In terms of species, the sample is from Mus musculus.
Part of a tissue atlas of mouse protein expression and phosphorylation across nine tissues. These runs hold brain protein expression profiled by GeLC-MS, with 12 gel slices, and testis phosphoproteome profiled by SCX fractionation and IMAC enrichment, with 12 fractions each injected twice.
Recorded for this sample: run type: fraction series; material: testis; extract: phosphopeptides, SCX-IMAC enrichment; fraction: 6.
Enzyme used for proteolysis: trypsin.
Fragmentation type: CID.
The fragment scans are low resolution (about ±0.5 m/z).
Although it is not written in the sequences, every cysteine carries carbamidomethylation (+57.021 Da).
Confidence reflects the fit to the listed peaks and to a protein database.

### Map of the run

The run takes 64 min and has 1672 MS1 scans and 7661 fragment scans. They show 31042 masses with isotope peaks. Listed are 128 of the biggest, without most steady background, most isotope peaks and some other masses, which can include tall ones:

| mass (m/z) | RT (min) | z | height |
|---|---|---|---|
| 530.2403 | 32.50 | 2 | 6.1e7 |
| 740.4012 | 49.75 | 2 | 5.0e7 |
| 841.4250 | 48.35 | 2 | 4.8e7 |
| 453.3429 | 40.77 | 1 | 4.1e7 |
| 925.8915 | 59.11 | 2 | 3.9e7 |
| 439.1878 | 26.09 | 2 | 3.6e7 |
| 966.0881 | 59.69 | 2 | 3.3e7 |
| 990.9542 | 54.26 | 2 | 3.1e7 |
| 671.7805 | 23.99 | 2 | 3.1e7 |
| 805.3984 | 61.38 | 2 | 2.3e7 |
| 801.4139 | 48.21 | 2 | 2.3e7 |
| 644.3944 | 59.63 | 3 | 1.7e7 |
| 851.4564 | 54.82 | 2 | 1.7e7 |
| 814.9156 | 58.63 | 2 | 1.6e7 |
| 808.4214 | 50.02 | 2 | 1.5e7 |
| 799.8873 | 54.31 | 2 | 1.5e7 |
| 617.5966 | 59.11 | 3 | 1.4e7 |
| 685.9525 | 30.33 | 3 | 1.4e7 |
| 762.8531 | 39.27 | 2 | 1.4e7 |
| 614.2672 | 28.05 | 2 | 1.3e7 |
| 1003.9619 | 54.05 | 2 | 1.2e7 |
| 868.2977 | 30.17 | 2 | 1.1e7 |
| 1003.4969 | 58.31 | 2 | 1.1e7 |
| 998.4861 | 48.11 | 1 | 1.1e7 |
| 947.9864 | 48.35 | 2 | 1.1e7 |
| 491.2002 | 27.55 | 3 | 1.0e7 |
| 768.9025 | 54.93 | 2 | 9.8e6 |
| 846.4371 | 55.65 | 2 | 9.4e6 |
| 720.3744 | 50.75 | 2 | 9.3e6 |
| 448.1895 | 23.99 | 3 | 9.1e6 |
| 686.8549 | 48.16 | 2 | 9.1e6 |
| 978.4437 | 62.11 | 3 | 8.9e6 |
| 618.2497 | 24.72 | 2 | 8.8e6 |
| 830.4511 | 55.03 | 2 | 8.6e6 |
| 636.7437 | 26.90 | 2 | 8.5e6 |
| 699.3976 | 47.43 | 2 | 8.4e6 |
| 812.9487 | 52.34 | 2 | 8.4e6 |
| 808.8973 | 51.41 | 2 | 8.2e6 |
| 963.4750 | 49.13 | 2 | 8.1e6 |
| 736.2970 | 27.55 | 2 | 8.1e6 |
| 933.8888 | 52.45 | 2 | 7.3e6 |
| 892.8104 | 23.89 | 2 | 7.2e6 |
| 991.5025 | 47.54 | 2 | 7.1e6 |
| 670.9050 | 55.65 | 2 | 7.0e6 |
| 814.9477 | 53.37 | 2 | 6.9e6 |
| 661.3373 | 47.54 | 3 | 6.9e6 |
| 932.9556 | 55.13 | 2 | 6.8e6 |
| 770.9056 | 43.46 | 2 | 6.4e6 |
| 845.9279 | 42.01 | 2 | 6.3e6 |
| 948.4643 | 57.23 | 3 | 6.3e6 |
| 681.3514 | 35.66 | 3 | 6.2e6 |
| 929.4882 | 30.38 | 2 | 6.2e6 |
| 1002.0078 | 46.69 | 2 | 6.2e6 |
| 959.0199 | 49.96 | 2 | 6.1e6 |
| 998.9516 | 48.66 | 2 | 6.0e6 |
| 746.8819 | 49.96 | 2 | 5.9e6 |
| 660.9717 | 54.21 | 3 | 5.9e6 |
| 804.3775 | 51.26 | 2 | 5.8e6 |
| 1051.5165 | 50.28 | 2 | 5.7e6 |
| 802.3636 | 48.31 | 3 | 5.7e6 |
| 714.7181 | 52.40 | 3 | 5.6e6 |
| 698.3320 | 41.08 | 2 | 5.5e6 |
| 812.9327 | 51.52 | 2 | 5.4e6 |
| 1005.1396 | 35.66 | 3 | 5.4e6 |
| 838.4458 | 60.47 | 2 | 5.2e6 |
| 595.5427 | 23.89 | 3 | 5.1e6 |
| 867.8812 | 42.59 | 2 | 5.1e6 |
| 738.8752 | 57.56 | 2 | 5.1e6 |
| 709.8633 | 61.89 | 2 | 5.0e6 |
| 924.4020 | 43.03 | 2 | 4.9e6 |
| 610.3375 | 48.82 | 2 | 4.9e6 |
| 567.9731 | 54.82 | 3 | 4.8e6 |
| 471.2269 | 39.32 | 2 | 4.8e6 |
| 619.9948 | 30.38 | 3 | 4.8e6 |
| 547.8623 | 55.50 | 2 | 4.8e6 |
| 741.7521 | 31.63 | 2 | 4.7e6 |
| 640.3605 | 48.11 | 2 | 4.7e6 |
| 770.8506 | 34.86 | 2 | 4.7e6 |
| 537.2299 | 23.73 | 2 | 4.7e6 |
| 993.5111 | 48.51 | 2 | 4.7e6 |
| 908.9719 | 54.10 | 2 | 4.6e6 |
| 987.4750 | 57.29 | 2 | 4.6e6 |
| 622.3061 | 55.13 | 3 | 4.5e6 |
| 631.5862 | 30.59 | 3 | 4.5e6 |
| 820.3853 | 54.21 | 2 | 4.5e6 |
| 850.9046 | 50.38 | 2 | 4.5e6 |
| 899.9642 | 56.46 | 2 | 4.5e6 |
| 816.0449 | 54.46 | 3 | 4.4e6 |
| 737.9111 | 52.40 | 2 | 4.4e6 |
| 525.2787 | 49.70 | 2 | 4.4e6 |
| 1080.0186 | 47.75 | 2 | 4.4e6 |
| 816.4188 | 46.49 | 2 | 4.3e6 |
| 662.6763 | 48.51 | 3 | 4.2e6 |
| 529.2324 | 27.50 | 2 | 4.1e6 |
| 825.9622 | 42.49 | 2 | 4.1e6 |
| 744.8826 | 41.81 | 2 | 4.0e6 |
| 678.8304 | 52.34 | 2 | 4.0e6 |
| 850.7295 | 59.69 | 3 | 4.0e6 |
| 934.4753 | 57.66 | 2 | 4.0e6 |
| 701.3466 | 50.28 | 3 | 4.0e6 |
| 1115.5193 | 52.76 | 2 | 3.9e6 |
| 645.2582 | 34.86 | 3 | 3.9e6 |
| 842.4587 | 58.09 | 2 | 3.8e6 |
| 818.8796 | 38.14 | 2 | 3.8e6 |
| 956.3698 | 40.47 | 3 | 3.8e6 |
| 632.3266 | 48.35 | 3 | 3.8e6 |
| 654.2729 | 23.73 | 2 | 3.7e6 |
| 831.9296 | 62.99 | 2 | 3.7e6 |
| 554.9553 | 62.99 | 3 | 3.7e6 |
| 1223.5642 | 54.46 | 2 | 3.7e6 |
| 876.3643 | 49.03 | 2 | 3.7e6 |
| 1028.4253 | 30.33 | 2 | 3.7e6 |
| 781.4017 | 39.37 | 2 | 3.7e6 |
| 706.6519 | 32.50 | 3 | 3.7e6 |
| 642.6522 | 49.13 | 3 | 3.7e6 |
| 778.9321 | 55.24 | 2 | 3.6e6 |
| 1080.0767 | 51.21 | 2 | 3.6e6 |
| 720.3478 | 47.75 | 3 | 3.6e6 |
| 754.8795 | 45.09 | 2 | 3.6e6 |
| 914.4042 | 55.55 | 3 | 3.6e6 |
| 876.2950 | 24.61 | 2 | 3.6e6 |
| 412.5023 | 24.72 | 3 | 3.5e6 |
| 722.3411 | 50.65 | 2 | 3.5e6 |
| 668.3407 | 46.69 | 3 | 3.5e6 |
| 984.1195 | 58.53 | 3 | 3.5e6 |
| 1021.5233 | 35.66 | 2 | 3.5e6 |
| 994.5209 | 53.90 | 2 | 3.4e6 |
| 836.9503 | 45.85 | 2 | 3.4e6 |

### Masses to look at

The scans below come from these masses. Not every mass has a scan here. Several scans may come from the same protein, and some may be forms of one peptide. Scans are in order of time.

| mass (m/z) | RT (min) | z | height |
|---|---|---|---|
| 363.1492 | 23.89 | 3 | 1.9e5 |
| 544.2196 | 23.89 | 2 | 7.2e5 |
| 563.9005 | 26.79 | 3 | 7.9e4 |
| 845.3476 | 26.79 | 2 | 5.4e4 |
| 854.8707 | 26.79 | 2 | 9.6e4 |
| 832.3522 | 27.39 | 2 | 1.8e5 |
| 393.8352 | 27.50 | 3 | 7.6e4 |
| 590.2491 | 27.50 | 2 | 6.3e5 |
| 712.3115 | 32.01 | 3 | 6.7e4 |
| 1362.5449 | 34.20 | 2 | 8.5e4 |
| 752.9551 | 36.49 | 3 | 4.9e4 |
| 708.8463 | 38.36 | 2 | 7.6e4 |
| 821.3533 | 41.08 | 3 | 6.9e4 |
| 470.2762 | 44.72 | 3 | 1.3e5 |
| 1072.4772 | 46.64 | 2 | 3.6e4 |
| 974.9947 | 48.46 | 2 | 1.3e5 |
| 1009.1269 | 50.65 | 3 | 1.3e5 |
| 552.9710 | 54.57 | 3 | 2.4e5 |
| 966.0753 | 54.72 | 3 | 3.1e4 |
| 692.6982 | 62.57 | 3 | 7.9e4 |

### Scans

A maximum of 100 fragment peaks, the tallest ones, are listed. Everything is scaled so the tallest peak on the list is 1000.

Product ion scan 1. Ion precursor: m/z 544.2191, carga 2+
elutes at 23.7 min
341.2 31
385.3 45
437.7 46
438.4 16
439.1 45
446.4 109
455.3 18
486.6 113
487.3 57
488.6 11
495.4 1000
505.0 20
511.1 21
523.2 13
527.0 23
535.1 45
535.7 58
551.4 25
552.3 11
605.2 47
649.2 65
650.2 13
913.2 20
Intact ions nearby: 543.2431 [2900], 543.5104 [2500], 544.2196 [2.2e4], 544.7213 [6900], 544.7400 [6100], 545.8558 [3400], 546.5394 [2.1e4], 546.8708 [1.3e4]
Peptide candidates: {"DRS(ph)PS(ph)PLR": 0.85}
From: Calcium-regulated heat stable protein 1 (Carhsp1, Q9CR86)
Peaks accounted for: 341.2 is b3-H3PO4 | 385.3 is y3 | 437.7 is y7-H3PO4++ | 439.1 is b3 | 486.6 is y7++ | 495.4 is precursor-H3PO4++ | 551.4 is y5-H3PO4 | 605.2 is b5-H3PO4 | 649.2 is y5 | 650.2 is y5 M+1 | 913.2 is b7

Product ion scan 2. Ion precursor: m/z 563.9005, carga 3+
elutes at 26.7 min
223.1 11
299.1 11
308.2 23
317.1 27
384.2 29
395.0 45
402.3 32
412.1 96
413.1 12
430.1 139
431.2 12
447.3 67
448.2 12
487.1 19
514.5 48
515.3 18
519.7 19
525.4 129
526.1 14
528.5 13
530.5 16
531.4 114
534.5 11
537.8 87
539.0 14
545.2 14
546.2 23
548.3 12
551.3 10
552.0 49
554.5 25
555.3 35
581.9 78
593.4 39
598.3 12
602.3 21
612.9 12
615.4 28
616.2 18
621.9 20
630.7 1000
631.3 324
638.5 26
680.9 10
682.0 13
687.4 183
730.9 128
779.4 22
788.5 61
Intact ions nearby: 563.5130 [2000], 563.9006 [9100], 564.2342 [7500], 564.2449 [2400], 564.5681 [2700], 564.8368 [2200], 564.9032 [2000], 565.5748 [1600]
Peptide candidates: {"GGDSIGET(ph)PT(ph)PGASKR": 0.95}
From: Splicing factor 3B subunit 1 (Sf3b1, Q99NB9)
Peaks accounted for: 308.2 is y6++ | 317.1 is b4 | 412.1 is b5-H2O | 413.1 is b5-H2O M+1 | 430.1 is b5 | 431.2 is b5 M+1 | 447.3 is y8++ | 531.4 is precursor-H3PO4+++ | 537.8 is y9++ or b11-H3PO4++ | 581.9 is y11-H3PO4++ | 630.7 is y11++ | 638.5 is y12-H3PO4++ | 687.4 is y12++ | 730.9 is y13++ | 788.5 is y14++

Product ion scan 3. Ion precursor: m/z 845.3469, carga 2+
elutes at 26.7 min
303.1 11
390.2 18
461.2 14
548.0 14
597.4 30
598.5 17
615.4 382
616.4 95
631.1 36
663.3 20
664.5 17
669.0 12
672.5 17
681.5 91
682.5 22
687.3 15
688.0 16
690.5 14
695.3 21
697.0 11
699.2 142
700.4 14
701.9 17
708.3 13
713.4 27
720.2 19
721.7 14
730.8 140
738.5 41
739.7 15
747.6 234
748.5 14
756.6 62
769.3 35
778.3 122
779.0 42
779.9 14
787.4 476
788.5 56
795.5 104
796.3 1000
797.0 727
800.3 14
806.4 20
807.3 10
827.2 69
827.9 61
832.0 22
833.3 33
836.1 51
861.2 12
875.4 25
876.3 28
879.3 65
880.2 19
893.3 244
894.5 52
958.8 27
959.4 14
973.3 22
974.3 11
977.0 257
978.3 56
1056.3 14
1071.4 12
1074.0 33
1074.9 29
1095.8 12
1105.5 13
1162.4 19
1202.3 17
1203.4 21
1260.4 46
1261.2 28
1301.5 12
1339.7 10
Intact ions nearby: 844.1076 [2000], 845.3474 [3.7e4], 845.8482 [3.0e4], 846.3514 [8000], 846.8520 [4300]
Peptide candidates: {"GGDSIGET(ph)PT(ph)PGASKR": 0.98}
From: Splicing factor 3B subunit 1 (Sf3b1, Q99NB9)
Peaks accounted for: 597.4 is y6-H2O | 615.4 is y6 | 699.2 is b8-H3PO4 | 730.8 is y13++ | 769.3 is a8 | 778.3 is y7-H2O | 795.5 is y8-H3PO4 | 875.4 is y8-H2O | 893.3 is y8 | 894.5 is y8 M+1 | 1105.5 is y10-H3PO4 | 1162.4 is y11-H3PO4 | 1203.4 is y10 | 1260.4 is y11 | 1261.2 is y11 M+1

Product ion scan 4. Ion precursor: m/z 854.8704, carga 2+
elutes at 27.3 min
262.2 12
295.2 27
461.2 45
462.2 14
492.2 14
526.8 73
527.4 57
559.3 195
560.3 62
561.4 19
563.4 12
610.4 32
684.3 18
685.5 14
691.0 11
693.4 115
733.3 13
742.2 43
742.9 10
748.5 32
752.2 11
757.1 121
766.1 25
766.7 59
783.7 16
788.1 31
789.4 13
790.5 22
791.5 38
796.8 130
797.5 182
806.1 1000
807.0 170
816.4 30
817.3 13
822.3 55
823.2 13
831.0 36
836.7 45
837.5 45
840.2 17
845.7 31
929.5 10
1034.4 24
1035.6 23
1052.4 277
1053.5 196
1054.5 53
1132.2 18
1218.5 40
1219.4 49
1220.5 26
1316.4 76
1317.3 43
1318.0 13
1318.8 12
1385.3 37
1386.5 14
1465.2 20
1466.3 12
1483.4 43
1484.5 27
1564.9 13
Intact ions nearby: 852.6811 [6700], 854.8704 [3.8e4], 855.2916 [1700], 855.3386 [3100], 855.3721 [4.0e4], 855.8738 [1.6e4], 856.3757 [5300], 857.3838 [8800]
Peptide candidates: none found

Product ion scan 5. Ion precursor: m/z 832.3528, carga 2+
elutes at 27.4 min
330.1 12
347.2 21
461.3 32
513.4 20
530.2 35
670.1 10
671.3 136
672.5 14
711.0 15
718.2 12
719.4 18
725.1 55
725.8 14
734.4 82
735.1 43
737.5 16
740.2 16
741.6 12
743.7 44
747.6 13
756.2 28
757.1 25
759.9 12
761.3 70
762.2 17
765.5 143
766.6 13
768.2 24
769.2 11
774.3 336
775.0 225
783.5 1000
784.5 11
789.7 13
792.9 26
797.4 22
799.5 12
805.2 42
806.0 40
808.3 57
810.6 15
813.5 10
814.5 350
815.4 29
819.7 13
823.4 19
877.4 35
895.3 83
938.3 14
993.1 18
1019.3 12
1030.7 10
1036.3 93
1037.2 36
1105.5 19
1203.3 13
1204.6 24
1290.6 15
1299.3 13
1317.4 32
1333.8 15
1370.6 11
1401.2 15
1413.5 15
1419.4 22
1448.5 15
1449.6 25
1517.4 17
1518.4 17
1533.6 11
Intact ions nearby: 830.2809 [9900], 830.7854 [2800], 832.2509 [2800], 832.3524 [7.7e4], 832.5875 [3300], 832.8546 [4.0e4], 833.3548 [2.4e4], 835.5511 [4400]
Peptide candidates: {"KSS(ph)TGSPTS(ph)PINAEK": 0.35, "KSSTGS(ph)PTS(ph)PINAEK": 0.20, "KSST(ph)GSPTS(ph)PINAEK": 0.10, "KS(ph)STGSPTS(ph)PINAEK": 0.10}
Localization is not certain.
From: Myosin light chain kinase, smooth muscle (Mylk, Q6PDN3), if the peptide is right
Fragments explained for the first candidate: 347.2 is y3 | 530.2 is b6-H3PO4 | 671.3 is y6 | 672.5 is y6 M+1 | 725.1 is b7 | 768.2 is y14++ | 783.5 is precursor-H3PO4++ | 808.3 is b8-H2O | 895.3 is b9-H3PO4 | 1036.3 is y9 | 1037.2 is y9 M+1 | 1317.4 is b12 | 1419.4 is b14-H3PO4

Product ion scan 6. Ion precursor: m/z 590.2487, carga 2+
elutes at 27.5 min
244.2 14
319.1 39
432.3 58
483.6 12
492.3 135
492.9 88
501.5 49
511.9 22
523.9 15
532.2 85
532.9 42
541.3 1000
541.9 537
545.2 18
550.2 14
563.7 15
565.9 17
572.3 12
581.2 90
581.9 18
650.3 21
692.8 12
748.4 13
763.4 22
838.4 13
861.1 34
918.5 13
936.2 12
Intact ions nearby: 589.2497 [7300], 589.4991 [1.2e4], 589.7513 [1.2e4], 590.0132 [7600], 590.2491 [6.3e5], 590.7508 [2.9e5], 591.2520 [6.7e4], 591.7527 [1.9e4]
Peptide candidates: {"SRS(ph)GS(ph)IIGSR": 0.90}
From: Serine/arginine-rich splicing factor 7 (Srsf7, Q8BL97)
Peaks accounted for: 319.1 is y3 | 432.3 is y4 | 541.3 is precursor-H3PO4++ | 581.2 is precursor-H2O++ | 650.3 is b6-H3PO4 | 763.4 is b7-H3PO4 | 838.4 is y8-H3PO4 | 861.1 is b7

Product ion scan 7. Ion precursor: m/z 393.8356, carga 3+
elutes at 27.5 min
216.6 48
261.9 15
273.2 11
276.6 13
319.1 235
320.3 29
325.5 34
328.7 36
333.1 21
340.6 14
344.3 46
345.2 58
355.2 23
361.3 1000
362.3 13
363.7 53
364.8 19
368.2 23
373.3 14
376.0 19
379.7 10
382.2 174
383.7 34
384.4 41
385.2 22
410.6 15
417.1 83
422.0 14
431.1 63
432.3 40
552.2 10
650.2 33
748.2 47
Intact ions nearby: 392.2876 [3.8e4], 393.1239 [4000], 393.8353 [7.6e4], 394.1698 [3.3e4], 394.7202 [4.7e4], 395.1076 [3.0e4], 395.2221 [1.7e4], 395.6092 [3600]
Peptide candidates: {"S(ph)RS(ph)GSIIGSR": 0.45, "S(ph)RSGS(ph)IIGSR": 0.40, "SRS(ph)GS(ph)IIGSR": 0.10}
Localization is not certain.
From: Serine/arginine-rich splicing factor 7 (Srsf7, Q8BL97)
Fragments explained for the first candidate: 216.6 is y4++ | 319.1 is y3 | 325.5 is b6-H3PO4++ | 345.2 is y7++ | 361.3 is precursor-H3PO4+++ | 382.2 is b7-H3PO4++ | 431.1 is b7++ | 650.2 is b6-H3PO4 | 748.2 is b6

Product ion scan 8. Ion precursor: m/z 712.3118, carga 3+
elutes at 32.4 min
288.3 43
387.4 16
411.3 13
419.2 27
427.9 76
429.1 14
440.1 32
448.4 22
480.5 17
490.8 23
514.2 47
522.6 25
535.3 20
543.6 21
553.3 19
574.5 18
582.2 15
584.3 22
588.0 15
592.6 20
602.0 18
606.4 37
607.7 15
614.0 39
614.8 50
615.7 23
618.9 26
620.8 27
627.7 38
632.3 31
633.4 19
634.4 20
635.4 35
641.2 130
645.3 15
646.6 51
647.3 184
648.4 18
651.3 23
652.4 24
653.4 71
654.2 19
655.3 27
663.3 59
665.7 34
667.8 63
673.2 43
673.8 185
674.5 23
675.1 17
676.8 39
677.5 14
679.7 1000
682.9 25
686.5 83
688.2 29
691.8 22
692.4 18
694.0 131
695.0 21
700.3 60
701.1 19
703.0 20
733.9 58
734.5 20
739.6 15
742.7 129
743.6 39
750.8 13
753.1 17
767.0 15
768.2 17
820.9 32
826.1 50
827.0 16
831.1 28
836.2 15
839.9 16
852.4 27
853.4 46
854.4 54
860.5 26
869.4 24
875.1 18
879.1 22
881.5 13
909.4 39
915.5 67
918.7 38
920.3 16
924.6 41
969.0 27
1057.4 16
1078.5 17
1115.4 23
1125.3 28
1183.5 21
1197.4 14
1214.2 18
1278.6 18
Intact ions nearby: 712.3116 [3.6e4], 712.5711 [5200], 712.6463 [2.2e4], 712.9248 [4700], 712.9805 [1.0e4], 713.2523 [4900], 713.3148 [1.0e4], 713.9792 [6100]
Peptide candidates: {"GNKSPS(ph)PPPDGS(ph)PAATPEIR": 0.55, "GNKS(ph)PSPPPDGS(ph)PAATPEIR": 0.40}
Localization is not certain.
From: Myc box-dependent-interacting protein 1 (Bin1, O08539)
Fragments explained for the first candidate: 288.3 is y2 | 490.8 is y10-H3PO4++ | 514.2 is y4 | 641.2 is b12++ or b13-H3PO4++ | 651.3 is b6 | 679.7 is precursor-H3PO4+++ | 686.5 is y6 | 694.0 is y14-H3PO4++ | 742.7 is y14++ | 854.4 is y8 | 869.4 is y17-H3PO4++ | 1183.5 is b12-H3PO4

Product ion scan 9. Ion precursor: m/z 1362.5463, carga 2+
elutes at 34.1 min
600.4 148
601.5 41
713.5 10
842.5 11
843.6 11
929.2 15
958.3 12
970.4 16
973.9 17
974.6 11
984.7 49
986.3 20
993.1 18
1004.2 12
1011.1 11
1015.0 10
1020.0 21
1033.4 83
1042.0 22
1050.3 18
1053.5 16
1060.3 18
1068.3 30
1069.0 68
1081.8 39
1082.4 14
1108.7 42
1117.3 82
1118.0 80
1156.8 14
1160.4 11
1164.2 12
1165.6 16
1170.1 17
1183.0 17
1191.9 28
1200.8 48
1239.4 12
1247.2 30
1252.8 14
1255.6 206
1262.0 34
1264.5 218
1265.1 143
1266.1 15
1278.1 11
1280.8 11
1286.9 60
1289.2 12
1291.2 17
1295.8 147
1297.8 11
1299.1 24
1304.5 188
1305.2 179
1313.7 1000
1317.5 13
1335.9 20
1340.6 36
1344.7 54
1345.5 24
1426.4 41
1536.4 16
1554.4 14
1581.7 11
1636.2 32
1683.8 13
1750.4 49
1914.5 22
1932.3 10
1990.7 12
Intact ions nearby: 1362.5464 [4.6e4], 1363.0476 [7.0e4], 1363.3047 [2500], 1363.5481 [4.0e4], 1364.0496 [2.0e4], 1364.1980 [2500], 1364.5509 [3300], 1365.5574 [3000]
Peptide candidates: {"SNSSDAPGEES(ph)S(ph)SETEKEIPVEQK": 0.30, "SNSSDAPGEESS(ph)S(ph)ETEKEIPVEQK": 0.25, "SNSSDAPGEES(ph)SS(ph)ETEKEIPVEQK": 0.20, "SNSSDAPGEESS(ph)SET(ph)EKEIPVEQK": 0.05}
Localization is not certain.
From: Nucleolar RNA helicase 2 (Ddx21, Q9JIK5)
Fragments explained for the first candidate: 600.4 is y5 | 601.5 is y5 M+1 | 984.7 is y17-H3PO4++ | 1033.4 is y17++ or y18-H3PO4++ | 1108.7 is y19-H2O++ | 1117.3 is y19++ | 1200.8 is y10 | 1262.0 is y22++ | 1313.7 is precursor-H3PO4++ | 1426.4 is b14-H3PO4

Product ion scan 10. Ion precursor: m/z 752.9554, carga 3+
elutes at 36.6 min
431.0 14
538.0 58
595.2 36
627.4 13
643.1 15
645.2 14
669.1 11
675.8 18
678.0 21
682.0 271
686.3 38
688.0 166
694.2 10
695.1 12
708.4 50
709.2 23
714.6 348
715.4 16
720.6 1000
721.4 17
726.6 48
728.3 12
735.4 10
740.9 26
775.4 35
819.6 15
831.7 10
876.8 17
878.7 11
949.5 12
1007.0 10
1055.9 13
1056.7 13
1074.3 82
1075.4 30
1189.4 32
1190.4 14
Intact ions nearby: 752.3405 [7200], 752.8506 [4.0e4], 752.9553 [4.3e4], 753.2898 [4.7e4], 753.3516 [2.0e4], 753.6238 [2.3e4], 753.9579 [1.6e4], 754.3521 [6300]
Peptide candidates: unknown

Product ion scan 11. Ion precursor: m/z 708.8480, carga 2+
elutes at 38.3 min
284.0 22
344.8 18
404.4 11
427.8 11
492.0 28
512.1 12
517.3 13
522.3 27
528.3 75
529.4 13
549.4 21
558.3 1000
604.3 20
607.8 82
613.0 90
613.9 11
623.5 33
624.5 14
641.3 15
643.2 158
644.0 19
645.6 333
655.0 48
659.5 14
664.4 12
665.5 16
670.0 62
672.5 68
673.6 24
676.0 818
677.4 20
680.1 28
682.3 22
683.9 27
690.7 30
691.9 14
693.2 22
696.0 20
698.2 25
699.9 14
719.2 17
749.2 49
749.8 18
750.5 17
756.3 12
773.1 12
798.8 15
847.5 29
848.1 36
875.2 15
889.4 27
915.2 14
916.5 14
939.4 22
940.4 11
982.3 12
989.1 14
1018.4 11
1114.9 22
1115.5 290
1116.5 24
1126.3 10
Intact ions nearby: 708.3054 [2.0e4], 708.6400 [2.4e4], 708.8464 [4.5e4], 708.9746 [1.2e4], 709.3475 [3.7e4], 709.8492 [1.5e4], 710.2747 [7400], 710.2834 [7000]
Peptide candidates: {"DSVPEGIDSLQEK": 0.99}
From: Long-chain fatty acid transport protein 6 (Slc27a6, E9Q9W4)
Peaks accounted for: 284.0 is b3-H2O | 528.3 is b5 | 529.4 is b5 M+1 | 558.3 is y10++ | 607.8 is y11++ | 698.2 is b7 | 889.4 is y8 | 1115.5 is y10 | 1116.5 is y10 M+1

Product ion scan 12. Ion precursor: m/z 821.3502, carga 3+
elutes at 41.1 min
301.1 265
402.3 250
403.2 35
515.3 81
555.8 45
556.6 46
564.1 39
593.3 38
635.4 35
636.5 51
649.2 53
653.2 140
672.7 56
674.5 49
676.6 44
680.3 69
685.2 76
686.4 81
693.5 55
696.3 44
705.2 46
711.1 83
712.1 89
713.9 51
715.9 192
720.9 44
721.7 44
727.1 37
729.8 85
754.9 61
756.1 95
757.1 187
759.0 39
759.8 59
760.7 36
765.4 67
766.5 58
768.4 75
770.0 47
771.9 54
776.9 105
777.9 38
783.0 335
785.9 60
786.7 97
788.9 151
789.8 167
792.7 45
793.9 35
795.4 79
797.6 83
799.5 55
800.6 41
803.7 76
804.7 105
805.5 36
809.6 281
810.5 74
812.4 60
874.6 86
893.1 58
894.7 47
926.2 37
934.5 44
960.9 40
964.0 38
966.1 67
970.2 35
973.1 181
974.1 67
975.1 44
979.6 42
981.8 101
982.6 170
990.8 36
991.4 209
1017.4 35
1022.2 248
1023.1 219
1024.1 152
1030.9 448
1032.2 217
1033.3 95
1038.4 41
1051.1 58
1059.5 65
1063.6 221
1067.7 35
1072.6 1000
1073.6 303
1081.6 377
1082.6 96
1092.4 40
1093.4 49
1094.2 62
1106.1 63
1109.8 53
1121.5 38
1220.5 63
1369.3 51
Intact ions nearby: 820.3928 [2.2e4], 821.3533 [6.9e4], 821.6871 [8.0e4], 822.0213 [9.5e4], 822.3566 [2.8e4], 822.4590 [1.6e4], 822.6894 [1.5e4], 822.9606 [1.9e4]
Peptide candidates: {"SRWDET(ph)PASQMGGS(ph)TPVLTPGK": 0.45, "SRWDET(ph)PASQMGGST(ph)PVLTPGK": 0.40}
Localization is not certain.
From: Splicing factor 3B subunit 1 (Sf3b1, Q99NB9)
Fragments explained for the first candidate: 301.1 is y3 | 402.3 is y4 | 403.2 is y4 M+1 | 515.3 is y5 | 636.5 is b11-H3PO4++ | 685.2 is b11++ | 713.9 is b12++ | 756.1 is y15++ | 776.9 is b14-H3PO4++ | 788.9 is precursor-H3PO4+++ | 804.7 is y16++ | 812.4 is y8 | 979.6 is y9 | 981.8 is b18-H3PO4++ | 1030.9 is b18++ | 1072.6 is b19-H2O++ | 1081.6 is b19++ | 1092.4 is b9-H2O | 1220.5 is b10-H2O | 1369.3 is b11

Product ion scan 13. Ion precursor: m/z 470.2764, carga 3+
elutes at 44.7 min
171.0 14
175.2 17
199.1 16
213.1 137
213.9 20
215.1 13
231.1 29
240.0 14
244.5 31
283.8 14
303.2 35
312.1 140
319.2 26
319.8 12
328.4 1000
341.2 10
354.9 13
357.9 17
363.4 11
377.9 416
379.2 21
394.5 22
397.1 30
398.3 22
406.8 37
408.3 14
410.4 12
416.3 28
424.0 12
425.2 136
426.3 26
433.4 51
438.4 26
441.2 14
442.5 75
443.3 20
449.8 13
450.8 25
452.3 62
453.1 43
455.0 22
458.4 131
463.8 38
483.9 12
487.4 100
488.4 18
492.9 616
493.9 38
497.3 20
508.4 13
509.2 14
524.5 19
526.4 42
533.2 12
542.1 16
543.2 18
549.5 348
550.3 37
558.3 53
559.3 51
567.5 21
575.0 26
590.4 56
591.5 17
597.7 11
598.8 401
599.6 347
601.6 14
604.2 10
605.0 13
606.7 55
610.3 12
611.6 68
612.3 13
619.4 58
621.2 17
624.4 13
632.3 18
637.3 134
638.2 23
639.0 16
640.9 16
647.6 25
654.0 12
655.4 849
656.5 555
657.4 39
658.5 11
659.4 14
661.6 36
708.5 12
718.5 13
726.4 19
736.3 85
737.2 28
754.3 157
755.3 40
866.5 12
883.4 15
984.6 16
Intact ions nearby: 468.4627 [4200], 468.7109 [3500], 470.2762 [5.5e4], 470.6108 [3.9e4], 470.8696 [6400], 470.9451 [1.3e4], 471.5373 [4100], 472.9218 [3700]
Peptide candidates: unidentified

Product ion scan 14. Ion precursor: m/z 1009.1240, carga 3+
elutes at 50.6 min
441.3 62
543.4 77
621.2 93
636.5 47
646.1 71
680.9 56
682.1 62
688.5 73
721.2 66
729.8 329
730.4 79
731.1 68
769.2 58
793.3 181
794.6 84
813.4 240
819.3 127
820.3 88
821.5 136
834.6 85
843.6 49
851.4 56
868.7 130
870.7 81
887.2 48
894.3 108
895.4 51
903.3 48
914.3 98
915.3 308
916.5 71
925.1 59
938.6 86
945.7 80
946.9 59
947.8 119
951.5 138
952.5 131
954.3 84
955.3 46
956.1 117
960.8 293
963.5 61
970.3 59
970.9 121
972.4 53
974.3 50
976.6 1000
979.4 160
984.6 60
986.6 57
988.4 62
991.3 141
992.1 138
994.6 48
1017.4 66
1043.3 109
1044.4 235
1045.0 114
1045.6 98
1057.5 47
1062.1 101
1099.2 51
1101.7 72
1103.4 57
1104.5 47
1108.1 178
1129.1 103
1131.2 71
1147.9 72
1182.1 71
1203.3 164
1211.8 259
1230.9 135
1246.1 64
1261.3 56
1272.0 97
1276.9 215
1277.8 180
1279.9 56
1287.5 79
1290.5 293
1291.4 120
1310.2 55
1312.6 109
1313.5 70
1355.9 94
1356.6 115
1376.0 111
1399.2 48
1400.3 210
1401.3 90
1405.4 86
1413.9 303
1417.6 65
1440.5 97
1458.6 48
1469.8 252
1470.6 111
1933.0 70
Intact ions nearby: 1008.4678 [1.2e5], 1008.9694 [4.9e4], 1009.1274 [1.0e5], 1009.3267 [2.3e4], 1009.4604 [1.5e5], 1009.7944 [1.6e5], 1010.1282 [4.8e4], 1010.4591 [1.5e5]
Peptide candidates: {"AQDSAMAEVVERLS(ph)PAPSVLTGDGCEQK": 0.99}
From: Ubiquitin carboxyl-terminal hydrolase 42 (Usp42, B2RQC2)
Peaks accounted for: 621.2 is y5 | 729.8 is y14++ | 793.3 is y7 | 813.4 is y15++ | 819.3 is b16-H3PO4++ or y23-H3PO4+++ | 868.7 is b16++ | 894.3 is y8 | 895.4 is y8 M+1 | 903.3 is b9 | 947.8 is y17++ | 951.5 is b18-H2O++ | 960.8 is b18++ or b19-H3PO4++ | 963.5 is y18-H3PO4++ | 974.3 is a10 | 976.6 is precursor-H3PO4+++ | 1017.4 is b20-H3PO4++ | 1057.5 is b20-H2O++ | 1062.1 is y19++ | 1108.1 is b21-H2O++ | 1131.2 is b11 | 1203.3 is b23++ | 1211.8 is y22++ | 1276.9 is y23++ | 1287.5 is b12 | 1290.5 is y12 | 1291.4 is y12 M+1 | 1312.6 is y24++ | 1356.6 is y25++ | 1376.0 is b26++ | 1413.9 is y26++ | 1440.5 is b27++ or y14-H2O | 1458.6 is y14

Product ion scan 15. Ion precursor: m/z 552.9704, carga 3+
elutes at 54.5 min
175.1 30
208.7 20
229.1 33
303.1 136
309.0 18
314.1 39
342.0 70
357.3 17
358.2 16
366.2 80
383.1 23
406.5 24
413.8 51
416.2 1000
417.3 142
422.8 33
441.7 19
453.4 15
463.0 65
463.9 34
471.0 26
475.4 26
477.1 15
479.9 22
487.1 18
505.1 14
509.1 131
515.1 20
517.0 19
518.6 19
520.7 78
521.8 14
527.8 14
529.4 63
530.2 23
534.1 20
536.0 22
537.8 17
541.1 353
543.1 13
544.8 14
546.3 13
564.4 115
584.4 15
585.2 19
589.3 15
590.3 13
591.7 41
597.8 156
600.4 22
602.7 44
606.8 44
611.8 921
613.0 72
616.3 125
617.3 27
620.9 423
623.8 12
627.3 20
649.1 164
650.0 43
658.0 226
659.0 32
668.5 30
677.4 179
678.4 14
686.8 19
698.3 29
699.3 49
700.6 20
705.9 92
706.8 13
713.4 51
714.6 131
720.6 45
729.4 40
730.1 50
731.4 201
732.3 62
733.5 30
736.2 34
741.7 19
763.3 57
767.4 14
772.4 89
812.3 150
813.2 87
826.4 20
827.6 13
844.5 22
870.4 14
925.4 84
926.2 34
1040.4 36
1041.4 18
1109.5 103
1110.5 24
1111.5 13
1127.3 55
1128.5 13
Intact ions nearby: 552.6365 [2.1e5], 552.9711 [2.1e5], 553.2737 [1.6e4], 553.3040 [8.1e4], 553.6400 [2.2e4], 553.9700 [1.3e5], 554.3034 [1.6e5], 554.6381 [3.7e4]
Peptide candidates: {"(carb)-ADIDKLNIDSIIQR": 0.85}
From: Serine/threonine-protein phosphatase PP1-gamma catalytic subunit (Ppp1cc, P63087)
Peaks accounted for: 175.1 is y1 | 303.1 is y2 | 366.2 is y6++ | 416.2 is y3 | 417.3 is y3 M+1 | 422.8 is y7++ | 479.9 is y8++ | 529.4 is y4 | 530.2 is y4 M+1 | 600.4 is y10++ | 616.3 is y5 | 617.3 is y5 M+1 | 620.9 is b11++ | 658.0 is y11++ | 699.3 is b6 | 705.9 is y12-NH3++ or y12-H2O++ | 713.4 is y6-H2O | 714.6 is y12++ | 731.4 is y6 | 732.3 is y6 M+1 | 772.4 is y13++ | 844.5 is y7

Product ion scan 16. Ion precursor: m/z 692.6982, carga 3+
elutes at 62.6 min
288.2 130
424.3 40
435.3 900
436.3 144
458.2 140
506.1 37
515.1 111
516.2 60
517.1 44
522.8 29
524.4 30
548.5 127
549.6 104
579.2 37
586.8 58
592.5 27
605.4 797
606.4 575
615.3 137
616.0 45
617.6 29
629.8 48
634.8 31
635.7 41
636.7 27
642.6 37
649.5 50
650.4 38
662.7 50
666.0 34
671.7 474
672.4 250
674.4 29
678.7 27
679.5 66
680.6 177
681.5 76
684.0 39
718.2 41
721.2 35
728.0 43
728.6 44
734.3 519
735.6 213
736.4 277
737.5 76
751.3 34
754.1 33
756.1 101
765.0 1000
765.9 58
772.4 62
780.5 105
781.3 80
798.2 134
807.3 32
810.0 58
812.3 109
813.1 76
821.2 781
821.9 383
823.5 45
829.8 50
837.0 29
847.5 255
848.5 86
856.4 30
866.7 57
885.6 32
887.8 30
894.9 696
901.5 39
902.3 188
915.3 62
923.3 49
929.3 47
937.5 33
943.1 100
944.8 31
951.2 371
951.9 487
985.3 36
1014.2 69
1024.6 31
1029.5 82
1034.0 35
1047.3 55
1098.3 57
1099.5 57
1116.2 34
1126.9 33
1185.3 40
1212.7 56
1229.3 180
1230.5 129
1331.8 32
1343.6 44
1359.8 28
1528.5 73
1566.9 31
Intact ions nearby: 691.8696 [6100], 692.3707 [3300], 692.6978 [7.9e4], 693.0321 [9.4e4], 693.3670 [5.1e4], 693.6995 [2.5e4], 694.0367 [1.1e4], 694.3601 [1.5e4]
Peptide candidates: {"LCALGGPEGSSSLIEGLFLR": 0.99}
From: Synaptonemal complex central element protein 1 (Syce1, Q9D495)
Peaks accounted for: 288.2 is y2 | 435.3 is y3 | 436.3 is y3 M+1 | 458.2 is b4 | 515.1 is b5 or b11++ | 548.5 is y4 | 605.4 is y5 | 615.3 is b13++ | 671.7 is b14++ | 734.3 is y6 | 736.4 is b15++ | 756.1 is b16-H2O++ | 765.0 is b16++ | 810.0 is y16++ | 812.3 is b17-H2O++ | 821.2 is b17++ | 847.5 is y7 | 848.5 is y7 M+1 | 894.9 is b18++ | 902.3 is y18++ | 951.9 is b19++ | 1029.5 is b11

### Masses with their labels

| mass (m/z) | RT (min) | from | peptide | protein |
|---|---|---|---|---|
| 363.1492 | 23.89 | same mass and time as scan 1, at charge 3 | DRS(ph)PS(ph)PLR | Carhsp1 |
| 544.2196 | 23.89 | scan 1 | DRS(ph)PS(ph)PLR | Carhsp1 |
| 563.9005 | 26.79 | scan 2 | GGDSIGET(ph)PT(ph)PGASKR | Sf3b1 |
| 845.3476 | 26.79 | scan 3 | GGDSIGET(ph)PT(ph)PGASKR | Sf3b1 |
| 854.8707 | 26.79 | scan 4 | unlabelled | - |
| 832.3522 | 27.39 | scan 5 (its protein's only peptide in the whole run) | KSS(ph)TGSPTS(ph)PINAEK (only a guess) | Mylk, if the peptide is right (rests on one peptide) |
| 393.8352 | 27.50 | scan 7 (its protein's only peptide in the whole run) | S(ph)RS(ph)GSIIGSR (site uncertain) | Srsf7 (rests on one peptide) |
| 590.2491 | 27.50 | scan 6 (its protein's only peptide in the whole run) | SRS(ph)GS(ph)IIGSR | Srsf7 (rests on one peptide) |
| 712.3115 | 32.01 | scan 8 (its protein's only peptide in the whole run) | GNKSPS(ph)PPPDGS(ph)PAATPEIR (site uncertain) | Bin1 (rests on one peptide) |
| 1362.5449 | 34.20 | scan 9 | SNSSDAPGEES(ph)S(ph)SETEKEIPVEQK (site uncertain) | Ddx21 |
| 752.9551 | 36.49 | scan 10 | unlabelled | - |
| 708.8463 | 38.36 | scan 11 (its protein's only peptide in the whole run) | DSVPEGIDSLQEK | Slc27a6 (rests on one peptide) |
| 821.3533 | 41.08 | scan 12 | SRWDET(ph)PASQMGGS(ph)TPVLTPGK (site uncertain) | Sf3b1 |
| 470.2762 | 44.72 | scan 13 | unlabelled | - |
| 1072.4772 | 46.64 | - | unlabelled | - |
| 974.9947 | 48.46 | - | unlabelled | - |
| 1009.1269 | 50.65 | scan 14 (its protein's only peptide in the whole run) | AQDSAMAEVVERLS(ph)PAPSVLTGDGCEQK | Usp42 (rests on one peptide) |
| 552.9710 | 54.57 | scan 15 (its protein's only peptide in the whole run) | (carb)-ADIDKLNIDSIIQR | Ppp1cc (rests on one peptide) |
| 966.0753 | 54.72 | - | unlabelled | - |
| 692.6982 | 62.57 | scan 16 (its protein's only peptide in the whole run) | LCALGGPEGSSSLIEGLFLR | Syce1 (rests on one peptide) |

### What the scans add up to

- Scans 2, 3 and 12: 2 peptides of Splicing factor 3B subunit 1 (Sf3b1, Q99NB9). These scans cover residues 319-334 and 336-357 of its 1304 residues.